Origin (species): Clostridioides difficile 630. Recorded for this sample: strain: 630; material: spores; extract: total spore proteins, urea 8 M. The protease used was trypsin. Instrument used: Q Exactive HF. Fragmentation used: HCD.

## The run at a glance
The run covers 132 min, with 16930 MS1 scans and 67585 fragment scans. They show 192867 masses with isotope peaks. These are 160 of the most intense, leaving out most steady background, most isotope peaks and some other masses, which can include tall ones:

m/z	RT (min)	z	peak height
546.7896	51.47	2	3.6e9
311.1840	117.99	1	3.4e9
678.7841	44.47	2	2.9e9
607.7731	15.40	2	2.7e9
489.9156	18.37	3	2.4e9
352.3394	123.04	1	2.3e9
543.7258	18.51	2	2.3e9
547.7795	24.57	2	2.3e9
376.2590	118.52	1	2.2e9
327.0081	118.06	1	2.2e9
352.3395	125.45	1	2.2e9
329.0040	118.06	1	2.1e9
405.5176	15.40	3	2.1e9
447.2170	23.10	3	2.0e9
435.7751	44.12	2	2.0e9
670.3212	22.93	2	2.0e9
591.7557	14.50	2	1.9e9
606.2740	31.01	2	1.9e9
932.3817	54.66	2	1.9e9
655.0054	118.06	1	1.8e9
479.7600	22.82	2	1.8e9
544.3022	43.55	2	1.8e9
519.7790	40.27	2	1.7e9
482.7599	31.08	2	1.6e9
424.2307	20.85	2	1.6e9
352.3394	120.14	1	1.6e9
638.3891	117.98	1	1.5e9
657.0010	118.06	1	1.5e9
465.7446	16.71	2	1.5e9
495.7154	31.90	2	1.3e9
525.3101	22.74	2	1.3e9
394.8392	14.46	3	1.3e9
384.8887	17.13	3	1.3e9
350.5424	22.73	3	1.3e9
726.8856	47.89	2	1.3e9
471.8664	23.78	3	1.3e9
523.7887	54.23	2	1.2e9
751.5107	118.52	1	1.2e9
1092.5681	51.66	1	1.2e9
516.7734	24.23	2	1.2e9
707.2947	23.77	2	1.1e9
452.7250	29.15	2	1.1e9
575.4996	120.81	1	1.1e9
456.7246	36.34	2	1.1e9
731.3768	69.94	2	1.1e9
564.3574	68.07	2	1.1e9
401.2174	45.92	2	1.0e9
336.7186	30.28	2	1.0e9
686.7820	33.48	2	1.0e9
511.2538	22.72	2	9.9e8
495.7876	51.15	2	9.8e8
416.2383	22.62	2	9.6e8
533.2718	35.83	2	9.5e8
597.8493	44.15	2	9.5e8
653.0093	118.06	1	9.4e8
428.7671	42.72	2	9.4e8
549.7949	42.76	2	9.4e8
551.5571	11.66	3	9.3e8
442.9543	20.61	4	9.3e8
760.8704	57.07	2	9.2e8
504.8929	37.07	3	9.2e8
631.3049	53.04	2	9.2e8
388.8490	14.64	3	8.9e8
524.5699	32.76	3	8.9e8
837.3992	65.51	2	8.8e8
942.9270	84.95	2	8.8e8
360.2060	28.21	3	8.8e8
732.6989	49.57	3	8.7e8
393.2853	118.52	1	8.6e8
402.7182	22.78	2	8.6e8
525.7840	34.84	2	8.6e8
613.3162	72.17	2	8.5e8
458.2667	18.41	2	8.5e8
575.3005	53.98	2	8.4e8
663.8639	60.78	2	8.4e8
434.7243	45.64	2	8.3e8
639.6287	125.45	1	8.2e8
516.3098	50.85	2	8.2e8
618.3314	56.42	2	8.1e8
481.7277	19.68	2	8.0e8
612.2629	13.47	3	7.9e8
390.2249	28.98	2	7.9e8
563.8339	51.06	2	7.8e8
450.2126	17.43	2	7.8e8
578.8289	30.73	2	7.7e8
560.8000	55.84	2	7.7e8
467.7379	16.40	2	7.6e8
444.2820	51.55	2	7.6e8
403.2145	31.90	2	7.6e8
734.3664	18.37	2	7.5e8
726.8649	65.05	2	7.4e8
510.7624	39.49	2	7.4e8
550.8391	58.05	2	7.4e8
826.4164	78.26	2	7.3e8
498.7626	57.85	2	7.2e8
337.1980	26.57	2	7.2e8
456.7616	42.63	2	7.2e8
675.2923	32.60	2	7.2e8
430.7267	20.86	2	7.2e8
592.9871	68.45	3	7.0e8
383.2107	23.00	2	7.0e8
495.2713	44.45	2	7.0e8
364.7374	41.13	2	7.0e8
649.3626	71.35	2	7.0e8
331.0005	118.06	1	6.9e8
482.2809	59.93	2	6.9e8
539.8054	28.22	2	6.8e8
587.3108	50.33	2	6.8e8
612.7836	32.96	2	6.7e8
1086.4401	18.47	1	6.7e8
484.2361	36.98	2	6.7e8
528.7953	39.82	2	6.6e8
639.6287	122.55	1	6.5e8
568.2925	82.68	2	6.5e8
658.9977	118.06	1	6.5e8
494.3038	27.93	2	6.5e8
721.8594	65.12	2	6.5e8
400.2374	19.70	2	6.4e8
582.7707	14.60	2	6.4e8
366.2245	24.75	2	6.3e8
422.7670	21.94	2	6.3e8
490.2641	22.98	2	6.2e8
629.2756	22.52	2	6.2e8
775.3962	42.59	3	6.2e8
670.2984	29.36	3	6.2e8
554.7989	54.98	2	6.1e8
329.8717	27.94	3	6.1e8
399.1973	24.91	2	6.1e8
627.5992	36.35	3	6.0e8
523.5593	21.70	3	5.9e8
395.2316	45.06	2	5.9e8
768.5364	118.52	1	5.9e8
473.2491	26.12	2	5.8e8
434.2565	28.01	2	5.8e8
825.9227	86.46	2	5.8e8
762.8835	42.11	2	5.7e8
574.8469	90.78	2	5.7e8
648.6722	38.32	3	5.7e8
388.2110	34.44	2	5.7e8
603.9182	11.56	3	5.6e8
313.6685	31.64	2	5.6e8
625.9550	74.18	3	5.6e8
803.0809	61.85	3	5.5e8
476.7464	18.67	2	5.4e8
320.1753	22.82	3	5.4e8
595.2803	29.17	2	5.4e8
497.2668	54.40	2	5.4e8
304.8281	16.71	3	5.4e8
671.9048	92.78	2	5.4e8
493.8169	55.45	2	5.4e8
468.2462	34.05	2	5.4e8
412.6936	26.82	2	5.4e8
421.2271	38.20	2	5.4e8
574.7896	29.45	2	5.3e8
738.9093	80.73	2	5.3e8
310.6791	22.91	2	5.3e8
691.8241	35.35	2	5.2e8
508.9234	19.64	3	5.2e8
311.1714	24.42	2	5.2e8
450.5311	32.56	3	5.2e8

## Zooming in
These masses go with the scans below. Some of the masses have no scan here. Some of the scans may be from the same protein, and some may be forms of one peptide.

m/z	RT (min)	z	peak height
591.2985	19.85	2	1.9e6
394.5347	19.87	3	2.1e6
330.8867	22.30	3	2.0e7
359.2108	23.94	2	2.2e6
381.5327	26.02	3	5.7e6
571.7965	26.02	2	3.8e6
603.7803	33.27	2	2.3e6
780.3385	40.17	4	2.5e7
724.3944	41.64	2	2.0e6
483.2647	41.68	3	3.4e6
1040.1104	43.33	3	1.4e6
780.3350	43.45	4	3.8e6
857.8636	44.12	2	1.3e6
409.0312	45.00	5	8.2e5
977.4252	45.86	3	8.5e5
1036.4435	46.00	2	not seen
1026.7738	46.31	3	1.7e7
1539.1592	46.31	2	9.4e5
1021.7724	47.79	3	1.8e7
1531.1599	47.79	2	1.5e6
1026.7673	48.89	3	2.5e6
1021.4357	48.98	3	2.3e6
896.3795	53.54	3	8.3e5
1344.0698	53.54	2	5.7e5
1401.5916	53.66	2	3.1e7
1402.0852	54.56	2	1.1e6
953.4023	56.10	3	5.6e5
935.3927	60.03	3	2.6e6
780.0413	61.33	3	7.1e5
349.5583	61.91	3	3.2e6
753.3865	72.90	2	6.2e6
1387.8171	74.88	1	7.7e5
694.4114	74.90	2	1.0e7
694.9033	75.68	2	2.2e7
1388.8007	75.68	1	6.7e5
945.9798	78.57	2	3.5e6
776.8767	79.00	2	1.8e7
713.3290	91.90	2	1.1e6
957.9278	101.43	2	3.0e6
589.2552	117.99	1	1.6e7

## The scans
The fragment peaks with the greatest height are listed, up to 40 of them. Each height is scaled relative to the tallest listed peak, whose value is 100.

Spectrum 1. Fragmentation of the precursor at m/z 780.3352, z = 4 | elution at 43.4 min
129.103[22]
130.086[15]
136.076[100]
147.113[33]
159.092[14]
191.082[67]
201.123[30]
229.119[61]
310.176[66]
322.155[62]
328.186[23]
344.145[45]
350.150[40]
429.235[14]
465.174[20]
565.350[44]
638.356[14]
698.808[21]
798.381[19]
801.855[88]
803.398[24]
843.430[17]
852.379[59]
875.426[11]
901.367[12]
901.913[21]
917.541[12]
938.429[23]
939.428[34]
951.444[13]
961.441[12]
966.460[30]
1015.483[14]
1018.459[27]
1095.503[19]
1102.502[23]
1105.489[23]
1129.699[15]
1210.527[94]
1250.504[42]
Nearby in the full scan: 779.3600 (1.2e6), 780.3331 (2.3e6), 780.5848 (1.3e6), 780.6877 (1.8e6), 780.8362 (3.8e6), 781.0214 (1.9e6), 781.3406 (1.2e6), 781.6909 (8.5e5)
ID: [+42.0106]-M[+15.9949]KNNNLNC[+57.0215]AATNC[+57.0215]AYNTSGYC[+57.0215]YAGSIK
Confidence: 0.60
From: DUF1540 domain-containing protein (CD630_23750, Q185P6), if the peptide is right
Peaks accounted for:
  136.076 immonium Y
  147.113 y1
  1018.459 y9
  1105.489 y10
  129.103 y1-H2O
  798.381 y7
  130.086 y1-NH3
  638.356 y6
  961.441 y8

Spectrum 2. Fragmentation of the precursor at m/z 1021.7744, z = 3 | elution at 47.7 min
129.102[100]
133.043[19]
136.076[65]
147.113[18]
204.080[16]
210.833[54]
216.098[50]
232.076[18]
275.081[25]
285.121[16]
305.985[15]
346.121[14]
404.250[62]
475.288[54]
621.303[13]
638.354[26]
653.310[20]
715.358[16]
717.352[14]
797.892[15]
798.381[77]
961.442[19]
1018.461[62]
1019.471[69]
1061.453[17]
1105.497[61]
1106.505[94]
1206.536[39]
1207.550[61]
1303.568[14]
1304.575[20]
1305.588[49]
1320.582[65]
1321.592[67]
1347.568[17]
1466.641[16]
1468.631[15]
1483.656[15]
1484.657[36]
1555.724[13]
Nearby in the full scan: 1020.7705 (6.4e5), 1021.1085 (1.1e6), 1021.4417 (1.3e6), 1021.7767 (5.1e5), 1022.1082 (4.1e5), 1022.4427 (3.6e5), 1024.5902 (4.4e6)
ID: MKNNNLN[+0.9840]C[+57.0215]AATNC[+57.0215]AYNTSGYC[+57.0215]YAGSIK via the M+2 peak
Confidence: 0.60
Lower-ranked matches: MKNNNLNC[+57.0215]AATN[+0.9840]C[+57.0215]AYNTSGYC[+57.0215]YAGSIK via the M+2 peak - 0.05; MKNNNLNC[+57.0215]AATNC[+57.0215]AYNTSGYC[+57.0215]YAGSIK via the M+3 peak - 0.05; MKNN[+0.9840]NLNC[+57.0215]AATNC[+57.0215]AYNTSGYC[+57.0215]YAGSIK via the M+2 peak - 0.05
From: DUF1540 domain-containing protein (CD630_23750, Q185P6), if the peptide is right
Peaks accounted for under the best match:
  129.102 y1-H2O
  1106.505 y10 iso1
  798.381 y7
  1019.471 y9 iso1
  1321.592 y12 iso1
  1320.582 y12
  136.076 immonium Y
  1018.461 y9
  404.250 y4
  1207.550 y11 iso1
  1105.497 y10
  475.288 y5
  216.098 internal TN
  1305.588 y12-NH3 iso2
  1206.536 y11
  1484.657 y13 iso1
  638.354 y6
  275.081 internal NC[+57.0215]
  1304.575 y12-NH3 iso1
  961.442 y8
  133.043 immonium C(cam)
  147.113 y1
  232.076 internal C[+57.0215]A
  1061.453 b9
  1347.568 b12
  1466.641 y13-NH3
  204.080 internal C[+57.0215]A-CO
  715.358 b6
  1483.656 y13
  1303.568 y12-NH3

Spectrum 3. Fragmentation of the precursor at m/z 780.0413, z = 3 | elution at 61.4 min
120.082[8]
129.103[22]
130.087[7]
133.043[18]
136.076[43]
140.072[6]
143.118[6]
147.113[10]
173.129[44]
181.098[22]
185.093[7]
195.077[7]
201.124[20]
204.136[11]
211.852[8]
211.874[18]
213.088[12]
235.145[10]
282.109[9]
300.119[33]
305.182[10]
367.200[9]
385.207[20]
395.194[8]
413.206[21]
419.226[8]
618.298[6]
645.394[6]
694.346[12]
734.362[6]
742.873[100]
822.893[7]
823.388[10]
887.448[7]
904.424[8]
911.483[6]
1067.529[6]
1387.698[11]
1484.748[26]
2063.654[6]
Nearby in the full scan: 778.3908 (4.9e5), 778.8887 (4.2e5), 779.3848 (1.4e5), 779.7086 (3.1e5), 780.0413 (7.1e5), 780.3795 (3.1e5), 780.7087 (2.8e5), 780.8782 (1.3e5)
ID: unidentified

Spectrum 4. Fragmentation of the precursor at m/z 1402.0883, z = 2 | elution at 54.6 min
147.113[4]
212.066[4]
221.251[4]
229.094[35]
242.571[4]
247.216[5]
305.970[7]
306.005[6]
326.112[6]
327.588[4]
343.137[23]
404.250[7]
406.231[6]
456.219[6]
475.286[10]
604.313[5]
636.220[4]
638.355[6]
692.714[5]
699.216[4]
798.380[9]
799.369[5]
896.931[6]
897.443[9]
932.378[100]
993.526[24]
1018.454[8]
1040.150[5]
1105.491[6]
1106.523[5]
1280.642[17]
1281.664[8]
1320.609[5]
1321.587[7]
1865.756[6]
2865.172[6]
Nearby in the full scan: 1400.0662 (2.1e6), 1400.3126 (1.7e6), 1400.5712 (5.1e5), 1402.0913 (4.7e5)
ID: NNNLNC[+57.0215]AATNC[+57.0215]AYNTSGYC[+57.0215]YAGSIK via the M+2 peak
Confidence: 0.55
Lower-ranked matches: NNNLNC[+57.0215]AATNC[+57.0215]AYN[+0.9840]TSGYC[+57.0215]YAGSIK via the M+1 peak - 0.20; NNNLN[+0.9840]C[+57.0215]AATNC[+57.0215]AYNTSGYC[+57.0215]YAGSIK via the M+1 peak - 0.05; NNNLNC[+57.0215]AATN[+0.9840]C[+57.0215]AYNTSGYC[+57.0215]YAGSIK via the M+1 peak - 0.05
From: DUF1540 domain-containing protein (CD630_23750, Q185P6)
Peaks accounted for under the best match:
  229.094 b2
  343.137 b3
  475.286 y5
  798.380 y7
  1018.454 y9
  404.250 y4
  456.219 b4
  326.112 b3-NH3
  1105.491 y10
  638.355 y6
  1320.609 y12
  147.113 y1
  212.066 b2-NH3

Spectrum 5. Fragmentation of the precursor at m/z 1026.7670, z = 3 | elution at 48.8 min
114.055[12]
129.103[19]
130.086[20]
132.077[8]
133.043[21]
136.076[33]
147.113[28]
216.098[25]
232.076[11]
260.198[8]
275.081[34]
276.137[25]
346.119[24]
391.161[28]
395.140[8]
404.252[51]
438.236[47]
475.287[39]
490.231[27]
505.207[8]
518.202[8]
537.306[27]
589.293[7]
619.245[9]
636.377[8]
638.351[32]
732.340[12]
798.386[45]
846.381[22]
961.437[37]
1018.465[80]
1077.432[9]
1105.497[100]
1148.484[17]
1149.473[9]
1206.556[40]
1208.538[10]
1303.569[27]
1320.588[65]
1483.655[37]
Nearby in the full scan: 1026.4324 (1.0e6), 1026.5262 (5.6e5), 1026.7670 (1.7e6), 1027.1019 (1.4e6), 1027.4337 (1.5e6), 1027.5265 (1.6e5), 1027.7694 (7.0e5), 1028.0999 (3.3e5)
ID: M[+15.9949]KN[+0.9840]NNLNC[+57.0215]AATNC[+57.0215]AYNTSGYC[+57.0215]YAGSIK via the M+1 peak
Confidence: 0.55
Lower-ranked matches: M[+15.9949]KNN[+0.9840]NLNC[+57.0215]AATNC[+57.0215]AYNTSGYC[+57.0215]YAGSIK via the M+1 peak - 0.25
From: DUF1540 domain-containing protein (CD630_23750, Q185P6)
Peaks accounted for under the best match:
  1105.497 y10
  1018.465 y9
  1320.588 y12
  404.252 y4
  798.386 y7
  1206.556 y11
  475.287 y5
  961.437 y8
  1483.655 y13
  275.081 internal NC[+57.0215]
  136.076 immonium Y
  638.351 y6
  147.113 y1
  391.161 b3
  1303.569 y12-NH3
  276.137 b2
  216.098 internal TN
  346.119 internal NC[+57.0215]A
  846.381 b7
  133.043 immonium C(cam)
  130.086 y1-NH3
  129.103 y1-H2O
  1148.484 b10
  732.340 b6
  232.076 internal C[+57.0215]A
  619.245 b5
  1077.432 b9
  505.207 b4
  395.140 internal C[+57.0215]AY
  260.198 y2

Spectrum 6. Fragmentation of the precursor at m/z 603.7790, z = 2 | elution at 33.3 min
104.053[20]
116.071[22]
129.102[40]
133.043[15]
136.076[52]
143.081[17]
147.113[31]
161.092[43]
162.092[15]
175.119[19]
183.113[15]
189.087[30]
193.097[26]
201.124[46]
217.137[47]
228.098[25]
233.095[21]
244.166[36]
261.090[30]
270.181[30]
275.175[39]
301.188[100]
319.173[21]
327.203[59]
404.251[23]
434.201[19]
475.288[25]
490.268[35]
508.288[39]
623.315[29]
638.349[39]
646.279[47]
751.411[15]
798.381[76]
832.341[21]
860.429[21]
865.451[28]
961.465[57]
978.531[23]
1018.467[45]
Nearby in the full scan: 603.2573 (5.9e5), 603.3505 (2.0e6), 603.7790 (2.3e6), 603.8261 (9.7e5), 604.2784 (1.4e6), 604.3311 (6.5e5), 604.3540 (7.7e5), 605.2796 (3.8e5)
ID: TSGYC[+57.0215]YAGSIK
Confidence: 0.99
From: DUF1540 domain-containing protein (CD630_23750, Q185P6)
Peaks accounted for:
  798.381 y7
  136.076 immonium Y
  1018.467 y9
  161.092 a2
  129.102 y1-H2O
  638.349 y6
  147.113 y1
  189.087 b2
  475.288 y5
  228.098 b3-H2O
  404.251 y4
  133.043 immonium C(cam)

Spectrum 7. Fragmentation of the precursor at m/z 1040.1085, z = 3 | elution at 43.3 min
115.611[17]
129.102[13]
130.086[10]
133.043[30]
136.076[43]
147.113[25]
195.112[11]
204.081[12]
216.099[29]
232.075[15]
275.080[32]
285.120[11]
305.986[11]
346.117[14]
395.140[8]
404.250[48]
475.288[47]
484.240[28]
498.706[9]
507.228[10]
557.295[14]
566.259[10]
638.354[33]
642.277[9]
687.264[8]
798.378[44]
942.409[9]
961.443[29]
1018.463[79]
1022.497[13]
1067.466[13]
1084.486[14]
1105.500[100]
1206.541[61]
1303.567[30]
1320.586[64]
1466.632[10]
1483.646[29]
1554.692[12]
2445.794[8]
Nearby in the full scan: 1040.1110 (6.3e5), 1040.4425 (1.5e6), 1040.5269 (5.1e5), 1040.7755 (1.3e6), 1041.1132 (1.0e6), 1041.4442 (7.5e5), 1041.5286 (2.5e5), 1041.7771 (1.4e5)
Relative to scan 6, the neutral mass is about 1911.76 Da heavier. Shared peaks include that scan's y1, y4, y5, y6, y7 and y9.
ID: M[+15.9949]K[+42.0106]NNNLNC[+57.0215]AATNC[+57.0215]AYNTSGYC[+57.0215]YAGSIK
Confidence: 0.65
Lower-ranked matches: [+42.0106]-M[+15.9949]KNNNLNC[+57.0215]AATNC[+57.0215]AYNTSGYC[+57.0215]YAGSIK - 0.20
From: DUF1540 domain-containing protein (CD630_23750, Q185P6)
Peaks accounted for under the best match:
  1105.500 y10
  1018.463 y9
  1320.586 y12
  1206.541 y11
  404.250 y4
  475.288 y5
  798.378 y7
  136.076 immonium Y
  638.354 y6
  275.080 internal NC[+57.0215]
  133.043 immonium C(cam)
  1303.567 y12-NH3
  216.099 internal TN
  1483.646 y13
  961.443 y8
  147.113 y1
  232.075 internal C[+57.0215]A
  346.117 internal NC[+57.0215]A
  129.102 y1-H2O
  1554.692 y14
  204.081 internal C[+57.0215]A-CO
  1466.632 y13-NH3
  130.086 y1-NH3
  642.277 b5-H2O
  395.140 internal C[+57.0215]AY

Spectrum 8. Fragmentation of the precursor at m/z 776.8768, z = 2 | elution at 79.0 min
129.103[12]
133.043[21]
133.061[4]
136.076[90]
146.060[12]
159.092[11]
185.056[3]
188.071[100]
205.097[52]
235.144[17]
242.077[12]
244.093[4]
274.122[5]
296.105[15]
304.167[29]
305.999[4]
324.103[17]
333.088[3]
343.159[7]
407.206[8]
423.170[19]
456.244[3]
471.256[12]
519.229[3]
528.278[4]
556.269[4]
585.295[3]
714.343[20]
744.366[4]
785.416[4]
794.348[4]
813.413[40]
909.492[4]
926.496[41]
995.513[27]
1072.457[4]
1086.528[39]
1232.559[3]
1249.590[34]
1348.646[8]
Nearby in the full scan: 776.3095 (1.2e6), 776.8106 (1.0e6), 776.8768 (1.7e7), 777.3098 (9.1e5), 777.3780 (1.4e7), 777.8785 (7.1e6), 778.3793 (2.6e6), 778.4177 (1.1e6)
ID: KENVGGEVIC[+57.0215]YVW
Confidence: 0.99
From: Small ribosomal subunit protein uS8 (rpsH, Q18CH0)
Peaks accounted for:
  136.076 immonium Y
  205.097 y1
  926.496 b9
  813.413 b8
  1086.528 b10
  1249.590 b11
  304.167 y2
  133.043 immonium C(cam)
  714.343 b7
  423.170 internal C[+57.0215]YV
  324.103 internal C[+57.0215]Y
  296.105 internal C[+57.0215]Y-CO
  471.256 b4
  159.092 immonium W
  1348.646 b12
  407.206 b8(2+)
  343.159 internal ENV
  274.122 internal IC[+57.0215]
  785.416 a8
  244.093 internal EN
  528.278 b5
  1232.559 b11-NH3
  585.295 b6

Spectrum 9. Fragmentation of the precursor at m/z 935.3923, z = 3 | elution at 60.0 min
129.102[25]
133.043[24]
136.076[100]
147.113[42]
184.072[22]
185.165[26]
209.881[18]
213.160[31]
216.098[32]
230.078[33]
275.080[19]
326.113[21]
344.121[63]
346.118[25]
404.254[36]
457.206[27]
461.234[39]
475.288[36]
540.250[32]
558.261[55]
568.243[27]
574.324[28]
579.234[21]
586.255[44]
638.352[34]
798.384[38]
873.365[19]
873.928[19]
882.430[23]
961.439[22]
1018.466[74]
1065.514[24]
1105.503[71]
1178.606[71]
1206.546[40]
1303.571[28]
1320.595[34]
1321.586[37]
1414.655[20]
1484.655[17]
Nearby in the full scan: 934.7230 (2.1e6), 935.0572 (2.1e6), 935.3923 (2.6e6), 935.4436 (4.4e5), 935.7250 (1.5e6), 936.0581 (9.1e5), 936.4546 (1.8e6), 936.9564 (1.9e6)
ID: NN[+0.9840]NLNC[+57.0215]AATNC[+57.0215]AYNTSGYC[+57.0215]YAGSIK via the M+2 peak
Confidence: 0.45
Lower-ranked matches: N[+0.9840]NNLNC[+57.0215]AATNC[+57.0215]AYNTSGYC[+57.0215]YAGSIK via the M+2 peak - 0.40
From: DUF1540 domain-containing protein (CD630_23750, Q185P6)
Peaks accounted for under the best match:
  136.076 immonium Y
  1018.466 y9
  1105.503 y10
  344.121 b3
  147.113 y1
  1206.546 y11
  798.384 y7
  404.254 y4
  475.288 y5
  638.352 y6
  1320.595 y12
  230.078 b2
  216.098 internal TN
  1303.571 y12-NH3
  457.206 b4
  129.102 y1-H2O
  346.118 internal NC[+57.0215]A
  133.043 immonium C(cam)
  961.439 y8
  326.113 b3-H2O
  275.080 internal NC[+57.0215]
  873.365 b8

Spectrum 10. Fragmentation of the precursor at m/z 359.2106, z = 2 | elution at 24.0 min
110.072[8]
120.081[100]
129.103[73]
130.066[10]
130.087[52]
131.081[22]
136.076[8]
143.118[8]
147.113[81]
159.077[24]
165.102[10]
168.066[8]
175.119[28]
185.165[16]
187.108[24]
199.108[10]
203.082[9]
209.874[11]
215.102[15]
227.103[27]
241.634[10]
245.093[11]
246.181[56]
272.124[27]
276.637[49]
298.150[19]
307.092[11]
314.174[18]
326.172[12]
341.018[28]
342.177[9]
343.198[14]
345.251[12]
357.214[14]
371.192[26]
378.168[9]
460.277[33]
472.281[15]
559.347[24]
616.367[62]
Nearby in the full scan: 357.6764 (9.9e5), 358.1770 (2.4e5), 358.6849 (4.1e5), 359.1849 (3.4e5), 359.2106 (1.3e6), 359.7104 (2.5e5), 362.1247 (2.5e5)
ID: TGVDVVK
Confidence: 0.99
From: L-lactate oxidase (lldD_2, A0AB74R6A4)
Peaks accounted for:
  147.113 y1
  129.103 y1-H2O
  616.367 y6
  246.181 y2
  130.087 y1-NH3
  460.277 y4
  272.124 internal GVD
  371.192 internal GVDV
  159.077 b2
  559.347 y5
  131.081 a2
  314.174 internal VDV
  345.251 y3

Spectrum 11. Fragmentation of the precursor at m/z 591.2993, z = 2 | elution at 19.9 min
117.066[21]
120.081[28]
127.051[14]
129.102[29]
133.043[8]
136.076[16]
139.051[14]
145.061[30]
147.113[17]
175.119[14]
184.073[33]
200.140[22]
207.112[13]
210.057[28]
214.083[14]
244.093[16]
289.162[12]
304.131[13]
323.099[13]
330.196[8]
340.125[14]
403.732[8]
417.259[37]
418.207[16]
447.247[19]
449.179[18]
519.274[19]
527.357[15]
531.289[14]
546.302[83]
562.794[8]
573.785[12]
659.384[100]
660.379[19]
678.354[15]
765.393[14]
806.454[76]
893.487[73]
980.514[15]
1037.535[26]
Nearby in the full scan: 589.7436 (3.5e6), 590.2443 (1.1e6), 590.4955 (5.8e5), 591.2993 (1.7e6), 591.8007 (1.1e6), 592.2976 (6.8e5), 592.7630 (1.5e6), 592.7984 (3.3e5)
ID: GSGSSFIENRK
Confidence: 0.99
From: L-lactate oxidase (lldD_2, A0AB74R6A4)
Peaks accounted for:
  659.384 y5
  546.302 y4
  806.454 y6
  893.487 y7
  417.259 y3
  184.073 b3-H2O
  145.061 b2
  129.102 y1-H2O
  120.081 immonium F
  1037.535 y9
  117.066 a2
  519.274 y9(2+)
  447.247 y7(2+)
  147.113 y1
  244.093 internal EN
  980.514 y8
  127.051 b2-H2O
  562.794 y10(2+)
  330.196 y5(2+)
  403.732 y6(2+)

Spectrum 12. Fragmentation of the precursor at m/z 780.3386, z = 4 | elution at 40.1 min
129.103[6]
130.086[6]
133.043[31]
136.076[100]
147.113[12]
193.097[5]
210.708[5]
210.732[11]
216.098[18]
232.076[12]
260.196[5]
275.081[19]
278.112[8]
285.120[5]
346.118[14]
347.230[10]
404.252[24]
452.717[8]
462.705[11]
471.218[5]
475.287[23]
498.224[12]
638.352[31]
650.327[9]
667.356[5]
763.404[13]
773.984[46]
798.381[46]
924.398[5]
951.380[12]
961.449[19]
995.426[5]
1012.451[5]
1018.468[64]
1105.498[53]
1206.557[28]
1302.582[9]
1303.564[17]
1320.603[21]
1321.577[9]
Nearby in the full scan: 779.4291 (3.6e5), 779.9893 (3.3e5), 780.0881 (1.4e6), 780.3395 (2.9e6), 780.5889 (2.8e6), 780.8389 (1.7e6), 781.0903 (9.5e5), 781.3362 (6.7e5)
Against scan 6, the neutral mass is about 1911.78 Da heavier. Shared peaks include scan 6's y1, y4, y5, y6, y7 and y9.
ID: [+42.0106]-M[+15.9949]KNNNLNC[+57.0215]AATNC[+57.0215]AYNTSGYC[+57.0215]YAGSIK
Confidence: 0.65
Lower-ranked matches: M[+15.9949]K[+42.0106]NNNLNC[+57.0215]AATNC[+57.0215]AYNTSGYC[+57.0215]YAGSIK - 0.25
From: DUF1540 domain-containing protein (CD630_23750, Q185P6)
Peaks accounted for under the best match:
  136.076 immonium Y
  1018.468 y9
  1105.498 y10
  798.381 y7
  638.352 y6
  133.043 immonium C(cam)
  1206.557 y11
  404.252 y4
  475.287 y5
  1320.603 y12
  961.449 y8
  275.081 internal NC[+57.0215]
  216.098 internal TN
  1303.564 y12-NH3
  346.118 internal NC[+57.0215]A
  232.076 internal C[+57.0215]A
  147.113 y1
  347.230 y3
  1302.582 y12-H2O
  278.112 internal YN
  129.103 y1-H2O
  130.086 y1-NH3
  260.196 y2

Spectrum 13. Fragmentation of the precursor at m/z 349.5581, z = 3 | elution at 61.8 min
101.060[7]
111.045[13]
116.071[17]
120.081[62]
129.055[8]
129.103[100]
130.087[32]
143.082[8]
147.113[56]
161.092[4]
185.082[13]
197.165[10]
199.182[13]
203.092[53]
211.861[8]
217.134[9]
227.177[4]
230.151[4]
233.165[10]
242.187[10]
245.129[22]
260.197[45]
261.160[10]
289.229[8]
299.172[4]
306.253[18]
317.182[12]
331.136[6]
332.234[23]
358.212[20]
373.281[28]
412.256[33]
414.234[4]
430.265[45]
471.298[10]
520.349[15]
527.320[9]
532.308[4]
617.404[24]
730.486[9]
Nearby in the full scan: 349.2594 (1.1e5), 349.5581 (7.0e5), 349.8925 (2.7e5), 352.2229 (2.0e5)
ID: STKLPFIIK
Confidence: 0.65
Lower-ranked matches: STKLPFILK - 0.30
From: L-lactate oxidase (lldD_2, A0AB74R6A4)
Peaks accounted for under the best match:
  129.103 y1-H2O
  120.081 immonium F
  147.113 y1
  430.265 b4
  260.197 y2
  412.256 b4-H2O
  130.087 y1-NH3
  373.281 y3
  617.404 y5
  245.129 internal PF
  358.212 internal LPF
  520.349 y4
  199.182 internal II-CO
  317.182 b3
  233.165 internal FI-CO
  242.187 y2-H2O
  261.160 internal FI
  471.298 internal LPFI
  217.134 internal PF-CO
  527.320 b5
  730.486 y6
  230.151 internal TK
  161.092 a2
  227.177 internal II
  299.172 b3-H2O

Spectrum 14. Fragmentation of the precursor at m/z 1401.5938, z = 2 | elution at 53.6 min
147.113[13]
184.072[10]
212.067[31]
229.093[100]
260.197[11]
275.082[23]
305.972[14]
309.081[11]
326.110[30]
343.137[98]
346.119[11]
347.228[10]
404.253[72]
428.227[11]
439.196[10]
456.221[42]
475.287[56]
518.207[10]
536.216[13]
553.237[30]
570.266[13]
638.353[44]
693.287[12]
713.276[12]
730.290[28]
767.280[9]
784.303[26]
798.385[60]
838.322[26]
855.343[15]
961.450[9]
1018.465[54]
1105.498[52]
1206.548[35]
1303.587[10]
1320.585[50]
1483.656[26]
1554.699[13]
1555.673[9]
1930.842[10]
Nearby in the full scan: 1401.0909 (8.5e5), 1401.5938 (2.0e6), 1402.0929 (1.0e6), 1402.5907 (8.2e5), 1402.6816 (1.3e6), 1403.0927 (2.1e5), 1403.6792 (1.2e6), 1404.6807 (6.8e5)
ID: NNNLNC[+57.0215]AATNC[+57.0215]AYNTSGYC[+57.0215]YAGSIK via the M+1 peak
Confidence: 0.98
From: DUF1540 domain-containing protein (CD630_23750, Q185P6)
Peaks accounted for:
  229.093 b2
  343.137 b3
  404.253 y4
  798.385 y7
  475.287 y5
  1018.465 y9
  1105.498 y10
  1320.585 y12
  638.353 y6
  456.221 b4
  1206.548 y11
  212.067 b2-NH3
  326.110 b3-NH3
  553.237 b5-NH3
  730.290 b6
  1483.656 y13
  784.303 b7-NH3
  275.082 internal NC[+57.0215]
  855.343 b8-NH3
  147.113 y1
  1554.699 y14
  570.266 b5
  713.276 b6-NH3
  346.119 internal NC[+57.0215]A
  260.197 y2
  428.227 a4
  439.196 b4-NH3
  347.228 y3
  1303.587 y12-NH3
  961.450 y8

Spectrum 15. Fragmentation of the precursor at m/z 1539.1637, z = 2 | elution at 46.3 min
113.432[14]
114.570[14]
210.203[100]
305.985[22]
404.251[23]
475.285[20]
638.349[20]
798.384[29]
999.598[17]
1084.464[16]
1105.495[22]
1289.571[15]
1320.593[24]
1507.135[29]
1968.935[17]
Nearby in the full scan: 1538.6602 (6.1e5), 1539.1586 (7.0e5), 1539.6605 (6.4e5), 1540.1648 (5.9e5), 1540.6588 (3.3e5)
ID: M[+15.9949]KNNNLNC[+57.0215]AATNC[+57.0215]AYNTSGYC[+57.0215]YAGSIK via the M+1 peak
Confidence: 0.50
From: DUF1540 domain-containing protein (CD630_23750, Q185P6), if the peptide is right
Peaks accounted for:
  798.384 y7
  1320.593 y12
  404.251 y4
  1105.495 y10
  475.285 y5
  638.349 y6

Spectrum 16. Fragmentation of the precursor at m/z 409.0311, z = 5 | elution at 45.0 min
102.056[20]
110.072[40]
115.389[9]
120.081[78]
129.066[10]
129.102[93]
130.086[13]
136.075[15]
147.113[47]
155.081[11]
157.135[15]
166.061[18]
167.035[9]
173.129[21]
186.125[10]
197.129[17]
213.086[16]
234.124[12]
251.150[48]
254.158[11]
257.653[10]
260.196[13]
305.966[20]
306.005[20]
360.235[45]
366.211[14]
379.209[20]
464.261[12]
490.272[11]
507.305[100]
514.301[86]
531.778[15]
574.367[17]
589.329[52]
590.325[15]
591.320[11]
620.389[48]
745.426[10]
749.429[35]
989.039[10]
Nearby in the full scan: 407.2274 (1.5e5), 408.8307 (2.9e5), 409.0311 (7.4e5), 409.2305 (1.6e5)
ID: VIHNVSKPDTSIELFGRK via the M+1 peak
Confidence: 0.90
From: L-lactate oxidase (lldD_2, A0AB74R6A4)
Peaks accounted for:
  507.305 y4
  129.102 y1-H2O
  120.081 immonium F
  251.150 internal IH
  620.389 y5
  147.113 y1
  360.235 y3
  110.072 immonium H
  749.429 y6
  102.056 immonium E
  213.086 internal PD
  366.211 y6-H2O(2+)
  130.086 y1-NH3
  464.261 b4
  490.272 y4-NH3
  254.158 y4(2+)

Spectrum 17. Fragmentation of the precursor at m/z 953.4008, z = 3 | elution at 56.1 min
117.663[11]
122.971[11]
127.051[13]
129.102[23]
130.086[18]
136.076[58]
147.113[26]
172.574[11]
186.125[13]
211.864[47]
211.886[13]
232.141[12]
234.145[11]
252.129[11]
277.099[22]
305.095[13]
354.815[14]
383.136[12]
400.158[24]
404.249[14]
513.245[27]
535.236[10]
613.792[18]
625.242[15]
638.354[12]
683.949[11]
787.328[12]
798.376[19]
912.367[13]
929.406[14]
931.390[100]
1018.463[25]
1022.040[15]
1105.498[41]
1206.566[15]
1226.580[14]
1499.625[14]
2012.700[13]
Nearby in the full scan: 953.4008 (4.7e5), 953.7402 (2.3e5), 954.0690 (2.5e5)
ID: [+57.0215]-NNNLNC[+57.0215]AATNC[+57.0215]AYNTSGYC[+57.0215]YAGSIK
Confidence: 0.35
From: DUF1540 domain-containing protein (CD630_23750, Q185P6), if the peptide is right
Peaks accounted for:
  136.076 immonium Y
  1105.498 y10
  513.245 b4
  147.113 y1
  1018.463 y9
  400.158 b3
  129.102 y1-H2O
  798.376 y7
  130.086 y1-NH3
  1206.566 y11
  404.249 y4
  929.406 b8
  912.367 b8-NH3
  638.354 y6
  787.328 b6
  383.136 b3-NH3

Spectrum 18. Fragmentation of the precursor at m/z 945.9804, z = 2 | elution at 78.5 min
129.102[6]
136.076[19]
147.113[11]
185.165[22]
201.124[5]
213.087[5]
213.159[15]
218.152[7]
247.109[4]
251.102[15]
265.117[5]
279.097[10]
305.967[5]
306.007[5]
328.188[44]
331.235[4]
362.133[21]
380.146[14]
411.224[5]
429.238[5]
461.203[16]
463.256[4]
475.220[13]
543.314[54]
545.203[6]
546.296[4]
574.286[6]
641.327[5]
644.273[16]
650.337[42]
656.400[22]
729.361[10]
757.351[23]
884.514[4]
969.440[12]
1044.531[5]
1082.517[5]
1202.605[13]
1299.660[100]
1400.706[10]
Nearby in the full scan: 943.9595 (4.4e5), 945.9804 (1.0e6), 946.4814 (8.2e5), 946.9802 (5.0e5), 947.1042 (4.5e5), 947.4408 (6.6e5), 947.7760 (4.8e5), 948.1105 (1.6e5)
ID: VLDYTPGTC[+57.0215]EVLPDIAK
Confidence: 0.99
From: L-lactate oxidase (lldD_2, A0AB74R6A4)
Peaks accounted for:
  1299.660 y12
  543.314 y5
  328.188 b3
  650.337 y12(2+)
  656.400 y6
  185.165 a2
  362.133 internal DYT-H2O
  136.076 immonium Y
  644.273 internal PGTC[+57.0215]EV
  251.102 internal DY-CO
  213.159 b2
  380.146 internal DYT
  1202.605 y11
  147.113 y1
  279.097 internal DY
  1400.706 y13
  218.152 y2
  574.286 b5-H2O
  129.102 y1-H2O
  545.203 internal PGTC[+57.0215]E
  429.238 y4-NH3
  213.087 internal PD
  201.124 y2-NH3
  265.117 internal YT
  1044.531 y9
  641.327 y12-H2O(2+)
  331.235 y3
  884.514 y8
  247.109 internal YT-H2O

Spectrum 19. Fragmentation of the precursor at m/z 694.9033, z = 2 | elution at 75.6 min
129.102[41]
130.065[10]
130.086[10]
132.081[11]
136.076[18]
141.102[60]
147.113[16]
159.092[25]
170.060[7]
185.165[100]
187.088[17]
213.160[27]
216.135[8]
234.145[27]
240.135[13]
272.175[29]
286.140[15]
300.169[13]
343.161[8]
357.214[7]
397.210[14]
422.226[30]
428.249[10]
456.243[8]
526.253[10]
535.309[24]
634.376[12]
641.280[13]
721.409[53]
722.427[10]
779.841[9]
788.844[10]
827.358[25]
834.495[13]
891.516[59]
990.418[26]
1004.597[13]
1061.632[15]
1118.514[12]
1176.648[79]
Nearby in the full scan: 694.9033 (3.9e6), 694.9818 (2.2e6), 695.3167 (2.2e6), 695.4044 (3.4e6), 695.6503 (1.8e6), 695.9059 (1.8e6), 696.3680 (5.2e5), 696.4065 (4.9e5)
ID: VLN[+0.9840]GLGISVISTSK
Confidence: 0.99
From: Small ribosomal subunit protein uS8 (rpsH, Q18CH0)
Peaks accounted for:
  185.165 a2
  1176.648 y12
  891.516 y9
  721.409 y7
  129.102 y1-H2O
  422.226 y4
  234.145 y2
  213.160 b2
  535.309 y5
  147.113 y1
  286.140 internal LN[+0.9840]G
  834.495 y8
  1004.597 y10
  634.376 y6
  130.086 y1-NH3
  343.161 internal N[+0.9840]GLG
  216.135 y2-H2O
  357.214 internal GISV

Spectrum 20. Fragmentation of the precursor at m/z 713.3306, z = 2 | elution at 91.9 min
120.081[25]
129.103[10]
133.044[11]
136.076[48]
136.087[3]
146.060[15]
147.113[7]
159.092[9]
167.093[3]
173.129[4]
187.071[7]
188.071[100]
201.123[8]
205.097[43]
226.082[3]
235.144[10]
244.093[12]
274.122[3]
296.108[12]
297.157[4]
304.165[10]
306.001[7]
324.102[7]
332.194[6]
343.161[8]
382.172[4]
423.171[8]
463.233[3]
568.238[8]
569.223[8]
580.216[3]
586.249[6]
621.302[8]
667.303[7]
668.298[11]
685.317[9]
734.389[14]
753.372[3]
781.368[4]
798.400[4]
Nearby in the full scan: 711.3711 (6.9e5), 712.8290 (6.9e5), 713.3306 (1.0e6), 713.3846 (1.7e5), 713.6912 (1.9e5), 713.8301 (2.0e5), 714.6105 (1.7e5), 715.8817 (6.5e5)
ID: ENVGGEVIC[+57.0215]YVW via the M+1 peak
Confidence: 0.99
From: Small ribosomal subunit protein uS8 (rpsH, Q18CH0)
Peaks accounted for:
  136.076 immonium Y
  205.097 y1
  244.093 b2
  296.108 internal C[+57.0215]Y-CO
  133.044 immonium C(cam)
  304.165 y2
  159.092 immonium W
  685.317 b7
  423.171 internal C[+57.0215]YV
  569.223 b6-NH3
  343.161 b3
  568.238 b6-H2O
  667.303 b7-H2O
  187.071 internal GE
  324.102 internal C[+57.0215]Y
  586.249 b6
  382.172 b4-H2O
  781.368 b8-NH3
  798.400 b8
  274.122 internal IC[+57.0215]
  226.082 b2-H2O

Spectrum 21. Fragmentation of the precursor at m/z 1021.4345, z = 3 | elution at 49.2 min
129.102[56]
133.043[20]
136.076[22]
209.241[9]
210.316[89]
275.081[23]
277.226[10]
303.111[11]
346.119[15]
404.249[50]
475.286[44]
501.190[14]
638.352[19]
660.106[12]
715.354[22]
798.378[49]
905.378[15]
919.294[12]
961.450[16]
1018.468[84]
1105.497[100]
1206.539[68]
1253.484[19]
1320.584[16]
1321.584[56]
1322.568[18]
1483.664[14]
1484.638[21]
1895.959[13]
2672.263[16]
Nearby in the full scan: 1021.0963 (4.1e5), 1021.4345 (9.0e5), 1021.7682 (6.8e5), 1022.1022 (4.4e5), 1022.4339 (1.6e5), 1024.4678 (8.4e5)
ID: MKNNNLNC[+57.0215]AATNC[+57.0215]AYN[+0.9840]TSGYC[+57.0215]YAGSIK via the M+1 peak
Confidence: 0.35
Lower-ranked matches: MKNNNLNC[+57.0215]AATN[+0.9840]C[+57.0215]AYNTSGYC[+57.0215]YAGSIK via the M+1 peak - 0.30; MKNNNLN[+0.9840]C[+57.0215]AATNC[+57.0215]AYNTSGYC[+57.0215]YAGSIK via the M+1 peak - 0.20
From: DUF1540 domain-containing protein (CD630_23750, Q185P6)
Peaks accounted for under the best match:
  1105.497 y10
  1018.468 y9
  1206.539 y11
  1321.584 y12
  129.102 y1-H2O
  404.249 y4
  798.378 y7
  475.286 y5
  275.081 internal NC[+57.0215]
  136.076 immonium Y
  715.354 b6
  1484.638 y13
  133.043 immonium C(cam)
  638.352 y6
  961.450 y8
  346.119 internal NC[+57.0215]A
  303.111 internal C[+57.0215]AA

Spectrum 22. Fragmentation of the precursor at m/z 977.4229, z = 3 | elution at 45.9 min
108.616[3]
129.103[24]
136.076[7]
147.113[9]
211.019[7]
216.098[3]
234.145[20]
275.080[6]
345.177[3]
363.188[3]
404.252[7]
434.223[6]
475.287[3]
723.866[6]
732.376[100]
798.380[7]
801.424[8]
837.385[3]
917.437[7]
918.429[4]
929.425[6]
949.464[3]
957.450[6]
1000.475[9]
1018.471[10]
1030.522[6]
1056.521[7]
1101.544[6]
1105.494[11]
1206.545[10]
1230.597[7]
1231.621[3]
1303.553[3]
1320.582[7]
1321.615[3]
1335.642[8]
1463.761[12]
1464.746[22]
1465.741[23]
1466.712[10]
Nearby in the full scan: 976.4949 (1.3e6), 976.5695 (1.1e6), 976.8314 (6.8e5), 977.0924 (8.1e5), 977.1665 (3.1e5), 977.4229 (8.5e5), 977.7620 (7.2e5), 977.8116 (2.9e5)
Against scan 6, the neutral mass is about 1723.70 Da heavier. Recurring here: scan 6's y1, y4, y5, y7 and y9.
ID: KNNNLNC[+57.0215]AATN[+0.9840]C[+57.0215]AYNTSGYC[+57.0215]YAGSIK
Confidence: 0.55
Lower-ranked matches: KNNNLNC[+57.0215]AATNC[+57.0215]AYNTSGYC[+57.0215]YAGSIK via the M+1 peak - 0.25; KNNNLNC[+57.0215]AATNC[+57.0215]AYN[+0.9840]TSGYC[+57.0215]YAGSIK - 0.05
From: DUF1540 domain-containing protein (CD630_23750, Q185P6)
Peaks accounted for under the best match:
  129.103 y1-H2O
  1105.494 y10
  1018.471 y9
  1206.545 y11
  1000.475 b9
  147.113 y1
  404.252 y4
  798.380 y7
  1320.582 y12
  136.076 immonium Y
  929.425 b8
  475.287 y5
  1303.553 y12-NH3
  216.098 internal AGS

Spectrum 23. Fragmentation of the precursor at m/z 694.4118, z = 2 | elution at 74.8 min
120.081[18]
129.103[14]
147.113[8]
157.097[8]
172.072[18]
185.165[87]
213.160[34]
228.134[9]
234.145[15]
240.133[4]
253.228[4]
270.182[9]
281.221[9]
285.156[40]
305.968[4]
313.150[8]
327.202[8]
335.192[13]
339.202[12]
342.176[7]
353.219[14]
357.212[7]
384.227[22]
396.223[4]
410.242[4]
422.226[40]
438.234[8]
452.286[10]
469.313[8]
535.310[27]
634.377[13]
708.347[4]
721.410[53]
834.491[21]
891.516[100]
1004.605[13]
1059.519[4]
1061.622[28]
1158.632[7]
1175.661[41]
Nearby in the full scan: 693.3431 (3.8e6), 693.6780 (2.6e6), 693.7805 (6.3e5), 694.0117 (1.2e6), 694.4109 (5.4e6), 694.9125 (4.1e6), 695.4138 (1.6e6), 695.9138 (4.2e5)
Relative to scan 19, this peptide measures about 0.98 Da lighter. Shared peaks include that scan's y2, y4, y5, y6, y7, y8, y9 and y10. Shifted by that mass: that scan's y12 to 1175.661.
ID: VLNGLGISVISTSK
Confidence: 0.99
From: Small ribosomal subunit protein uS8 (rpsH, Q18CH0)
Peaks accounted for:
  891.516 y9
  185.165 a2
  721.410 y7
  1175.661 y12
  285.156 internal LNG
  422.226 y4
  213.160 b2
  1061.622 y11
  535.310 y5
  384.227 b4
  834.491 y8
  172.072 internal NG
  234.145 y2
  129.103 y1-H2O
  634.377 y6
  335.192 y3
  1004.605 y10
  228.134 internal LN
  147.113 y1
  327.202 b3
  357.212 internal GISV
  342.176 internal NGLG
  1158.632 y12-NH3

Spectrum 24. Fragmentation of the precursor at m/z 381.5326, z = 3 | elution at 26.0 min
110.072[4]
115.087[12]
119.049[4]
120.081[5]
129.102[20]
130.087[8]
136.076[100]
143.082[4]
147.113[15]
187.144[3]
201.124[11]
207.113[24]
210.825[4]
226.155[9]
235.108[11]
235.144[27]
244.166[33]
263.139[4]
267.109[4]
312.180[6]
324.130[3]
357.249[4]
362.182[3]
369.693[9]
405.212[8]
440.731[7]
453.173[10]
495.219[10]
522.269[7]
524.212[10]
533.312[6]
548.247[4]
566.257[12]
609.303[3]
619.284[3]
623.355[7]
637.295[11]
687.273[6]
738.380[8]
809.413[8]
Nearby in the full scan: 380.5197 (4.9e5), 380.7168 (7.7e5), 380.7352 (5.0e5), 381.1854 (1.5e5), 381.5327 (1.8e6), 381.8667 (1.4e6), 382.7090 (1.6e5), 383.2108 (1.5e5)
ID: VYAAN[+0.9840]HEIPK
Confidence: 0.99
From: Small ribosomal subunit protein uS8 (rpsH, Q18CH0)
Peaks accounted for:
  136.076 immonium Y
  244.166 y2
  235.144 a2
  207.113 internal YA-CO
  129.102 y1-H2O
  147.113 y1
  115.087 internal AA-CO
  235.108 internal YA
  495.219 internal N[+0.9840]HEI
  453.173 internal AN[+0.9840]HE
  226.155 y2-H2O
  369.693 y6(2+)
  405.212 b4
  738.380 y6
  809.413 y7
  130.087 y1-NH3
  623.355 y5
  440.731 y8(2+)
  312.180 y5(2+)
  267.109 internal HE
  110.072 immonium H
  263.139 b2
  143.082 internal AA
  357.249 y3
  324.130 internal AN[+0.9840]H

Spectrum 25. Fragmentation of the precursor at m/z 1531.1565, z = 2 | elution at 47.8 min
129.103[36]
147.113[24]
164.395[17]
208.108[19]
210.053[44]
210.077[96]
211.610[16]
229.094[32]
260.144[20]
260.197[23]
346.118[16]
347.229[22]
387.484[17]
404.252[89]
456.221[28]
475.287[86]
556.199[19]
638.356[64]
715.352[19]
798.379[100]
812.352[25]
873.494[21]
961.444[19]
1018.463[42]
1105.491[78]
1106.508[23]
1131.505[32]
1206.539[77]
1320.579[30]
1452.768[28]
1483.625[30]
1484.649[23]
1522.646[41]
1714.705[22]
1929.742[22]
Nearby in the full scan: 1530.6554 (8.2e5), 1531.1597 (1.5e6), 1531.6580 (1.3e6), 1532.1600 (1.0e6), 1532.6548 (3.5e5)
ID: MKNNNLNC[+57.0215]AATNC[+57.0215]AYNTSGYC[+57.0215]YAGSIK via the M+1 peak
Confidence: 0.95
From: DUF1540 domain-containing protein (CD630_23750, Q185P6)
Peaks accounted for:
  798.379 y7
  404.252 y4
  475.287 y5
  1105.491 y10
  1206.539 y11
  638.356 y6
  1018.463 y9
  129.103 y1-H2O
  1131.505 b10
  229.094 internal NN
  1483.625 y13
  1320.579 y12
  456.221 internal NNNL
  147.113 y1
  260.197 y2
  1714.705 y15
  347.229 y3
  260.144 b2
  961.444 y8
  715.352 b6
  346.118 internal NC[+57.0215]A

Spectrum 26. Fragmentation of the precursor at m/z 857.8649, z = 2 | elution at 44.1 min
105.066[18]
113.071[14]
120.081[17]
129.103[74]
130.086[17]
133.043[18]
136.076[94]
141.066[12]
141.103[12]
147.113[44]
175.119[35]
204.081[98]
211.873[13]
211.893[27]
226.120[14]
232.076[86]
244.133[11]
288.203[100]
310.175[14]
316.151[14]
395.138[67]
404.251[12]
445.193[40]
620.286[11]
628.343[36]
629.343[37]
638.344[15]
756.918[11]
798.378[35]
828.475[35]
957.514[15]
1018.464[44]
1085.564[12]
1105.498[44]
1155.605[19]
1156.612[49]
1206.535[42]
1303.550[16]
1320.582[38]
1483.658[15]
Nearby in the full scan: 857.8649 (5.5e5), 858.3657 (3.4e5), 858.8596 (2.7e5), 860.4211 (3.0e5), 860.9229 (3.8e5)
Compared with scan 6, this peptide measures about 508.17 Da heavier. Shared peaks include scan 6's y1, y4, y6, y7 and y9.
ID: C[+57.0215]AYNTSGYC[+57.0215]YAGSIK
Confidence: 0.99
From: DUF1540 domain-containing protein (CD630_23750, Q185P6)
Peaks accounted for:
  204.081 a2
  136.076 immonium Y
  232.076 b2
  129.103 y1-H2O
  395.138 b3
  147.113 y1
  1105.498 y10
  1018.464 y9
  1206.535 y11
  1320.582 y12
  798.378 y7
  133.043 a1
  130.086 y1-NH3
  1303.550 y12-NH3
  1483.658 y13
  638.344 y6
  404.251 y4

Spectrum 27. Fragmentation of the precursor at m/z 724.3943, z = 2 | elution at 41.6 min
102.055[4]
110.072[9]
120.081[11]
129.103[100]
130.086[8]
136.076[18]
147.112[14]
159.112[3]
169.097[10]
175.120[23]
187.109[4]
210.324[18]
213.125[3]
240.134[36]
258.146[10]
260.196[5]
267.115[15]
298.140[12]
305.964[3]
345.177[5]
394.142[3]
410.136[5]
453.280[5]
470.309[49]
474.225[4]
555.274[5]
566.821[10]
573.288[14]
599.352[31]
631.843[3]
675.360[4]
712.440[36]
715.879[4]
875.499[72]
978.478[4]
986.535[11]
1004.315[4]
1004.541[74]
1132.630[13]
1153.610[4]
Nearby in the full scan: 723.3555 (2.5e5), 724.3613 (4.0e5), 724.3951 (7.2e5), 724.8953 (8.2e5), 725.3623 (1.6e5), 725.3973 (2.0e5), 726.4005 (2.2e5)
ID: VSEKEYIEPVVR
Confidence: 0.99
From: L-lactate oxidase (lldD_2, A0AB74R6A4)
Peaks accounted for:
  1004.541 y8
  875.499 y7
  470.309 y4
  712.440 y6
  240.134 internal EK-H2O
  599.352 y5
  175.120 y1
  136.076 immonium Y
  573.288 b5
  1132.630 y9
  298.140 b3-H2O
  986.535 y8-H2O
  566.821 y9(2+)
  169.097 b2-H2O
  258.146 internal EK
  453.280 y4-NH3
  555.274 b5-H2O
  345.177 internal SEK
  102.055 immonium E
  715.879 precursor-NH3(2+)
  187.109 b2
  978.478 b8
  159.112 a2

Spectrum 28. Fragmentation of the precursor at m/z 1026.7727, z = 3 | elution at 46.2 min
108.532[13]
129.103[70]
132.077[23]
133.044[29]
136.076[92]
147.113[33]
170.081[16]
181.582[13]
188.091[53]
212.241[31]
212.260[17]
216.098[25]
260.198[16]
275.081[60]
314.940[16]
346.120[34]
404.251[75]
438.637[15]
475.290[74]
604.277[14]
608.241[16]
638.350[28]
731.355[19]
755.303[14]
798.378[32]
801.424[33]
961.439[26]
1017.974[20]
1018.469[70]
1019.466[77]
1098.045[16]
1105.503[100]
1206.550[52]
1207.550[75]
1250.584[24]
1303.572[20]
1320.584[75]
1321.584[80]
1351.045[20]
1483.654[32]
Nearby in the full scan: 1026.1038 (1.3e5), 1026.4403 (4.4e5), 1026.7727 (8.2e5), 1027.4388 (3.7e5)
ID: M[+15.9949]KNNNLNC[+57.0215]AATNC[+57.0215]AYNTSGYC[+57.0215]YAGSIK via the M+2 peak
Confidence: 0.90
Lower-ranked matches: M[+15.9949]KNNNLNC[+57.0215]AATN[+0.9840]C[+57.0215]AYNTSGYC[+57.0215]YAGSIK via the M+1 peak - 0.05
From: DUF1540 domain-containing protein (CD630_23750, Q185P6)
Peaks accounted for under the best match:
  1105.503 y10
  136.076 immonium Y
  1321.584 y12 iso1
  1019.466 y9 iso1
  404.251 y4
  1207.550 y11 iso1
  1320.584 y12
  475.290 y5
  1018.469 y9
  129.103 y1-H2O
  275.081 internal NC[+57.0215]
  1206.550 y11
  346.120 internal NC[+57.0215]A
  147.113 y1
  1483.654 y13
  798.378 y7
  133.044 immonium C(cam)
  638.350 y6
  961.439 y8
  216.098 internal TN
  1303.572 y12-NH3
  731.355 b6
  260.198 y2

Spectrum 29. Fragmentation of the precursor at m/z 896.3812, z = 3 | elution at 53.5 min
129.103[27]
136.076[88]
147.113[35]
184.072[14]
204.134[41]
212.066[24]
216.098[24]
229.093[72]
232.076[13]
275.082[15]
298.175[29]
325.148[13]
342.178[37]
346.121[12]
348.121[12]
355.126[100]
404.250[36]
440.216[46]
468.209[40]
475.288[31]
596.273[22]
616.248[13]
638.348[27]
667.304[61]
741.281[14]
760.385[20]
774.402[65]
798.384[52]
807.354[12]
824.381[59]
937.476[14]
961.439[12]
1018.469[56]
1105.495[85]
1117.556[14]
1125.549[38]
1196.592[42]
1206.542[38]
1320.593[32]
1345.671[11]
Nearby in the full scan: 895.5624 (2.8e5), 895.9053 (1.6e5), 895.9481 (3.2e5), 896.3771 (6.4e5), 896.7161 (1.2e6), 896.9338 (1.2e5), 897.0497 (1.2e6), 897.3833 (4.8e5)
Against scan 26, this peptide measures about 972.41 Da heavier. Shared peaks include scan 26's y1, y4, y6, y7, y9, y10, y11 and y12.
ID: NNLNC[+57.0215]AATNC[+57.0215]AYNTSGYC[+57.0215]YAGSIK
Confidence: 0.99
From: DUF1540 domain-containing protein (CD630_23750, Q185P6)
Peaks accounted for:
  136.076 immonium Y
  1105.495 y10
  229.093 b2
  1018.469 y9
  798.384 y7
  1206.542 y11
  342.178 b3
  404.250 y4
  147.113 y1
  1320.593 y12
  475.288 y5
  129.103 y1-H2O
  638.348 y6
  216.098 internal TN
  212.066 b2-NH3
  275.082 internal NC[+57.0215]
  325.148 b3-NH3
  616.248 b5
  232.076 internal C[+57.0215]A
  346.121 internal NC[+57.0215]A
  961.439 y8

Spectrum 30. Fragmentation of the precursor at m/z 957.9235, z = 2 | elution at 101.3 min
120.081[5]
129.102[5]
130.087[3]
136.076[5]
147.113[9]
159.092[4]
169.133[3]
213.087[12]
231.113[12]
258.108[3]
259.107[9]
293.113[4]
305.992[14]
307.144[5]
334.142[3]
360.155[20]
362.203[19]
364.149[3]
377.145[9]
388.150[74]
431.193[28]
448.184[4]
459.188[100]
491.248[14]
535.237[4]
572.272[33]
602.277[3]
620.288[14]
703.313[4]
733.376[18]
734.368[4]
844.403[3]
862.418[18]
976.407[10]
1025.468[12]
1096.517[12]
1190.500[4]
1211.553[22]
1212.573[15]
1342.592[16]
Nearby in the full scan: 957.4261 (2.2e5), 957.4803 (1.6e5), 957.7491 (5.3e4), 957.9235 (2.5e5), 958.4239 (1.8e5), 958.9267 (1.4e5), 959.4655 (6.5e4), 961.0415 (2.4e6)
ID: no reliable match

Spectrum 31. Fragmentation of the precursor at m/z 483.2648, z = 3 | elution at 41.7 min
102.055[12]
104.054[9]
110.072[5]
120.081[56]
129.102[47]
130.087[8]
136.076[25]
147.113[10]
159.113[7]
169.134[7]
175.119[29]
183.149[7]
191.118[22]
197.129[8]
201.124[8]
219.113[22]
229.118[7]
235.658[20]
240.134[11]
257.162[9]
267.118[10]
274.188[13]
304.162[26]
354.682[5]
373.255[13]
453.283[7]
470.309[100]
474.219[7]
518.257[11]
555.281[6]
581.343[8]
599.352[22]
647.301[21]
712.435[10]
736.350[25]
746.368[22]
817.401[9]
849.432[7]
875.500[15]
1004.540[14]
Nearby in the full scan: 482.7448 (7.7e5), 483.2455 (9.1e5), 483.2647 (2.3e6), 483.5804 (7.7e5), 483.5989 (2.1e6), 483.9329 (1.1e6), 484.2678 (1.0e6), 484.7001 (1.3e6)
The same neutral mass as scan 27, in a different charge state and at about the same time. The peaks in common include that scan's y1, y4, y5, y6, y7 and y8.
ID: VSEKEYIEPVVR
Confidence: 0.99
From: L-lactate oxidase (lldD_2, A0AB74R6A4)
Peaks accounted for:
  470.309 y4
  175.119 y1
  136.076 immonium Y
  736.350 b6
  599.352 y5
  235.658 y4(2+)
  875.500 y7
  1004.540 y8
  373.255 y3
  274.188 y2
  102.055 immonium E
  712.435 y6
  257.162 y2-NH3
  197.129 internal PV
  581.343 y5-H2O
  159.113 a2
  169.134 internal PV-CO
  849.432 b7
  453.283 y4-NH3
  474.219 internal SEKE
  555.281 b5-H2O

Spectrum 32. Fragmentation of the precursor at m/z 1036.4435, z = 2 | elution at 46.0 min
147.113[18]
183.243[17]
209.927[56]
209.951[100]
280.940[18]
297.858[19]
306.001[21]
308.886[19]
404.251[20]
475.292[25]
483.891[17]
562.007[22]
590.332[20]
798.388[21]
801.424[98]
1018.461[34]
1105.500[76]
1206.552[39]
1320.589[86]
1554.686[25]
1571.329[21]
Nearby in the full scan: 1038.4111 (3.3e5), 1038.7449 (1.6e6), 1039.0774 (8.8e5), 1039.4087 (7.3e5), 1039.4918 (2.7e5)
Against scan 26, the neutral mass is about 357.16 Da heavier. Shared peaks include scan 26's y1, y4, y7, y9, y10, y11 and y12.
ID: AATNC[+57.0215]AYNTSGYC[+57.0215]YAGSIK
Confidence: 0.99
From: DUF1540 domain-containing protein (CD630_23750, Q185P6)
Peaks accounted for:
  1320.589 y12
  1105.500 y10
  1206.552 y11
  1018.461 y9
  1554.686 y14
  475.292 y5
  798.388 y7
  404.251 y4
  147.113 y1

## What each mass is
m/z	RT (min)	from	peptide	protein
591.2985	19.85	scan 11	GSGSSFIENRK	L-lactate oxidase (A0AB74R6A4)
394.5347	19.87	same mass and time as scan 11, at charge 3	GSGSSFIENRK	L-lactate oxidase (A0AB74R6A4)
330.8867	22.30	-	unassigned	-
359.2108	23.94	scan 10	TGVDVVK	L-lactate oxidase (A0AB74R6A4)
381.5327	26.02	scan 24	VYAAN[+0.9840]HEIPK	rpsH
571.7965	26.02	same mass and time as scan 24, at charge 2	VYAAN[+0.9840]HEIPK	rpsH
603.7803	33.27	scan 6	TSGYC[+57.0215]YAGSIK	DUF1540 domain-containing protein (Q185P6)
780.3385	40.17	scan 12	[+42.0106]-M[+15.9949]KNNNLNC[+57.0215]AATNC[+57.0215]AYNTSGYC[+57.0215]YAGSIK (site uncertain)	DUF1540 domain-containing protein (Q185P6)
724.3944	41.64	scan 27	VSEKEYIEPVVR	L-lactate oxidase (A0AB74R6A4)
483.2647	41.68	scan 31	VSEKEYIEPVVR	L-lactate oxidase (A0AB74R6A4)
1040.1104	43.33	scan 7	M[+15.9949]K[+42.0106]NNNLNC[+57.0215]AATNC[+57.0215]AYNTSGYC[+57.0215]YAGSIK (site uncertain)	DUF1540 domain-containing protein (Q185P6)
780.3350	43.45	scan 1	[+42.0106]-M[+15.9949]KNNNLNC[+57.0215]AATNC[+57.0215]AYNTSGYC[+57.0215]YAGSIK (uncertain)	DUF1540 domain-containing protein (Q185P6), if the peptide is right
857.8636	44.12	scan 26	C[+57.0215]AYNTSGYC[+57.0215]YAGSIK	DUF1540 domain-containing protein (Q185P6)
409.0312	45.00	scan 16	VIHNVSKPDTSIELFGRK via the M+1 peak	L-lactate oxidase (A0AB74R6A4)
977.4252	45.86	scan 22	KNNNLNC[+57.0215]AATN[+0.9840]C[+57.0215]AYNTSGYC[+57.0215]YAGSIK (uncertain)	DUF1540 domain-containing protein (Q185P6)
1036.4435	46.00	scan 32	AATNC[+57.0215]AYNTSGYC[+57.0215]YAGSIK	DUF1540 domain-containing protein (Q185P6)
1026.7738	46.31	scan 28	M[+15.9949]KNNNLNC[+57.0215]AATNC[+57.0215]AYNTSGYC[+57.0215]YAGSIK via the M+2 peak	DUF1540 domain-containing protein (Q185P6)
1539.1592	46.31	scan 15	M[+15.9949]KNNNLNC[+57.0215]AATNC[+57.0215]AYNTSGYC[+57.0215]YAGSIK via the M+1 peak (uncertain)	DUF1540 domain-containing protein (Q185P6), if the peptide is right
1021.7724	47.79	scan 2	MKNNNLN[+0.9840]C[+57.0215]AATNC[+57.0215]AYNTSGYC[+57.0215]YAGSIK via the M+2 peak (uncertain)	DUF1540 domain-containing protein (Q185P6), if the peptide is right
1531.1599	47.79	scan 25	MKNNNLNC[+57.0215]AATNC[+57.0215]AYNTSGYC[+57.0215]YAGSIK via the M+1 peak	DUF1540 domain-containing protein (Q185P6)
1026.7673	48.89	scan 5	M[+15.9949]KN[+0.9840]NNLNC[+57.0215]AATNC[+57.0215]AYNTSGYC[+57.0215]YAGSIK via the M+1 peak (uncertain)	DUF1540 domain-containing protein (Q185P6)
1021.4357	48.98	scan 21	MKNNNLNC[+57.0215]AATNC[+57.0215]AYN[+0.9840]TSGYC[+57.0215]YAGSIK via the M+1 peak (uncertain)	DUF1540 domain-containing protein (Q185P6)
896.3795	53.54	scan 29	NNLNC[+57.0215]AATNC[+57.0215]AYNTSGYC[+57.0215]YAGSIK	DUF1540 domain-containing protein (Q185P6)
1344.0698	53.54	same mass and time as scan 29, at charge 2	NNLNC[+57.0215]AATNC[+57.0215]AYNTSGYC[+57.0215]YAGSIK	DUF1540 domain-containing protein (Q185P6)
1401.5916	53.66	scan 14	NNNLNC[+57.0215]AATNC[+57.0215]AYNTSGYC[+57.0215]YAGSIK via the M+1 peak	DUF1540 domain-containing protein (Q185P6)
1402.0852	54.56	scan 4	NNNLNC[+57.0215]AATNC[+57.0215]AYNTSGYC[+57.0215]YAGSIK via the M+2 peak (uncertain)	DUF1540 domain-containing protein (Q185P6)
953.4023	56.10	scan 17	[+57.0215]-NNNLNC[+57.0215]AATNC[+57.0215]AYNTSGYC[+57.0215]YAGSIK (only a guess)	DUF1540 domain-containing protein (Q185P6), if the peptide is right
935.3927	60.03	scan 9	NN[+0.9840]NLNC[+57.0215]AATNC[+57.0215]AYNTSGYC[+57.0215]YAGSIK via the M+2 peak (uncertain)	DUF1540 domain-containing protein (Q185P6)
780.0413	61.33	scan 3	unassigned	-
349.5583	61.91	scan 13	STKLPFIIK (I or L uncertain)	L-lactate oxidase (A0AB74R6A4)
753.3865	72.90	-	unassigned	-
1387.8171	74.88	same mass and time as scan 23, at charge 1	VLNGLGISVISTSK	rpsH
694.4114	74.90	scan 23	VLNGLGISVISTSK	rpsH
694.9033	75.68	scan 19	VLN[+0.9840]GLGISVISTSK	rpsH
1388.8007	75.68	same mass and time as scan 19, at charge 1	VLN[+0.9840]GLGISVISTSK	rpsH
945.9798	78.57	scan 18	VLDYTPGTC[+57.0215]EVLPDIAK	L-lactate oxidase (A0AB74R6A4)
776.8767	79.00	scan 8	KENVGGEVIC[+57.0215]YVW	rpsH
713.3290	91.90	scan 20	ENVGGEVIC[+57.0215]YVW via the M+1 peak	rpsH
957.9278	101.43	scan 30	unassigned	-
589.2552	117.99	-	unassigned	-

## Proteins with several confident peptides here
- Scans 4, 5, 6, 7, 9, 12, 14, 21, 22, 25, 26, 28, 29 and 32: 7 peptides of DUF1540 domain-containing protein (CD630_23750, Q185P6). These scans cover residues 1-27 of its 102 residues. Scans 1, 2, 15 and 17 may belong here too.
- Scans 8, 19, 20, 23 and 24: 4 peptides of Small ribosomal subunit protein uS8 (rpsH, Q18CH0). These scans cover residues 87-110 and 120-132 of its 132 residues.
- Scans 10, 11, 13, 16, 18, 27 and 31: 6 peptides of L-lactate oxidase (lldD_2, A0AB74R6A4). These scans cover residues 40-50, 61-78, 99-110, 204-212, 240-256 and 272-278 of its 340 residues.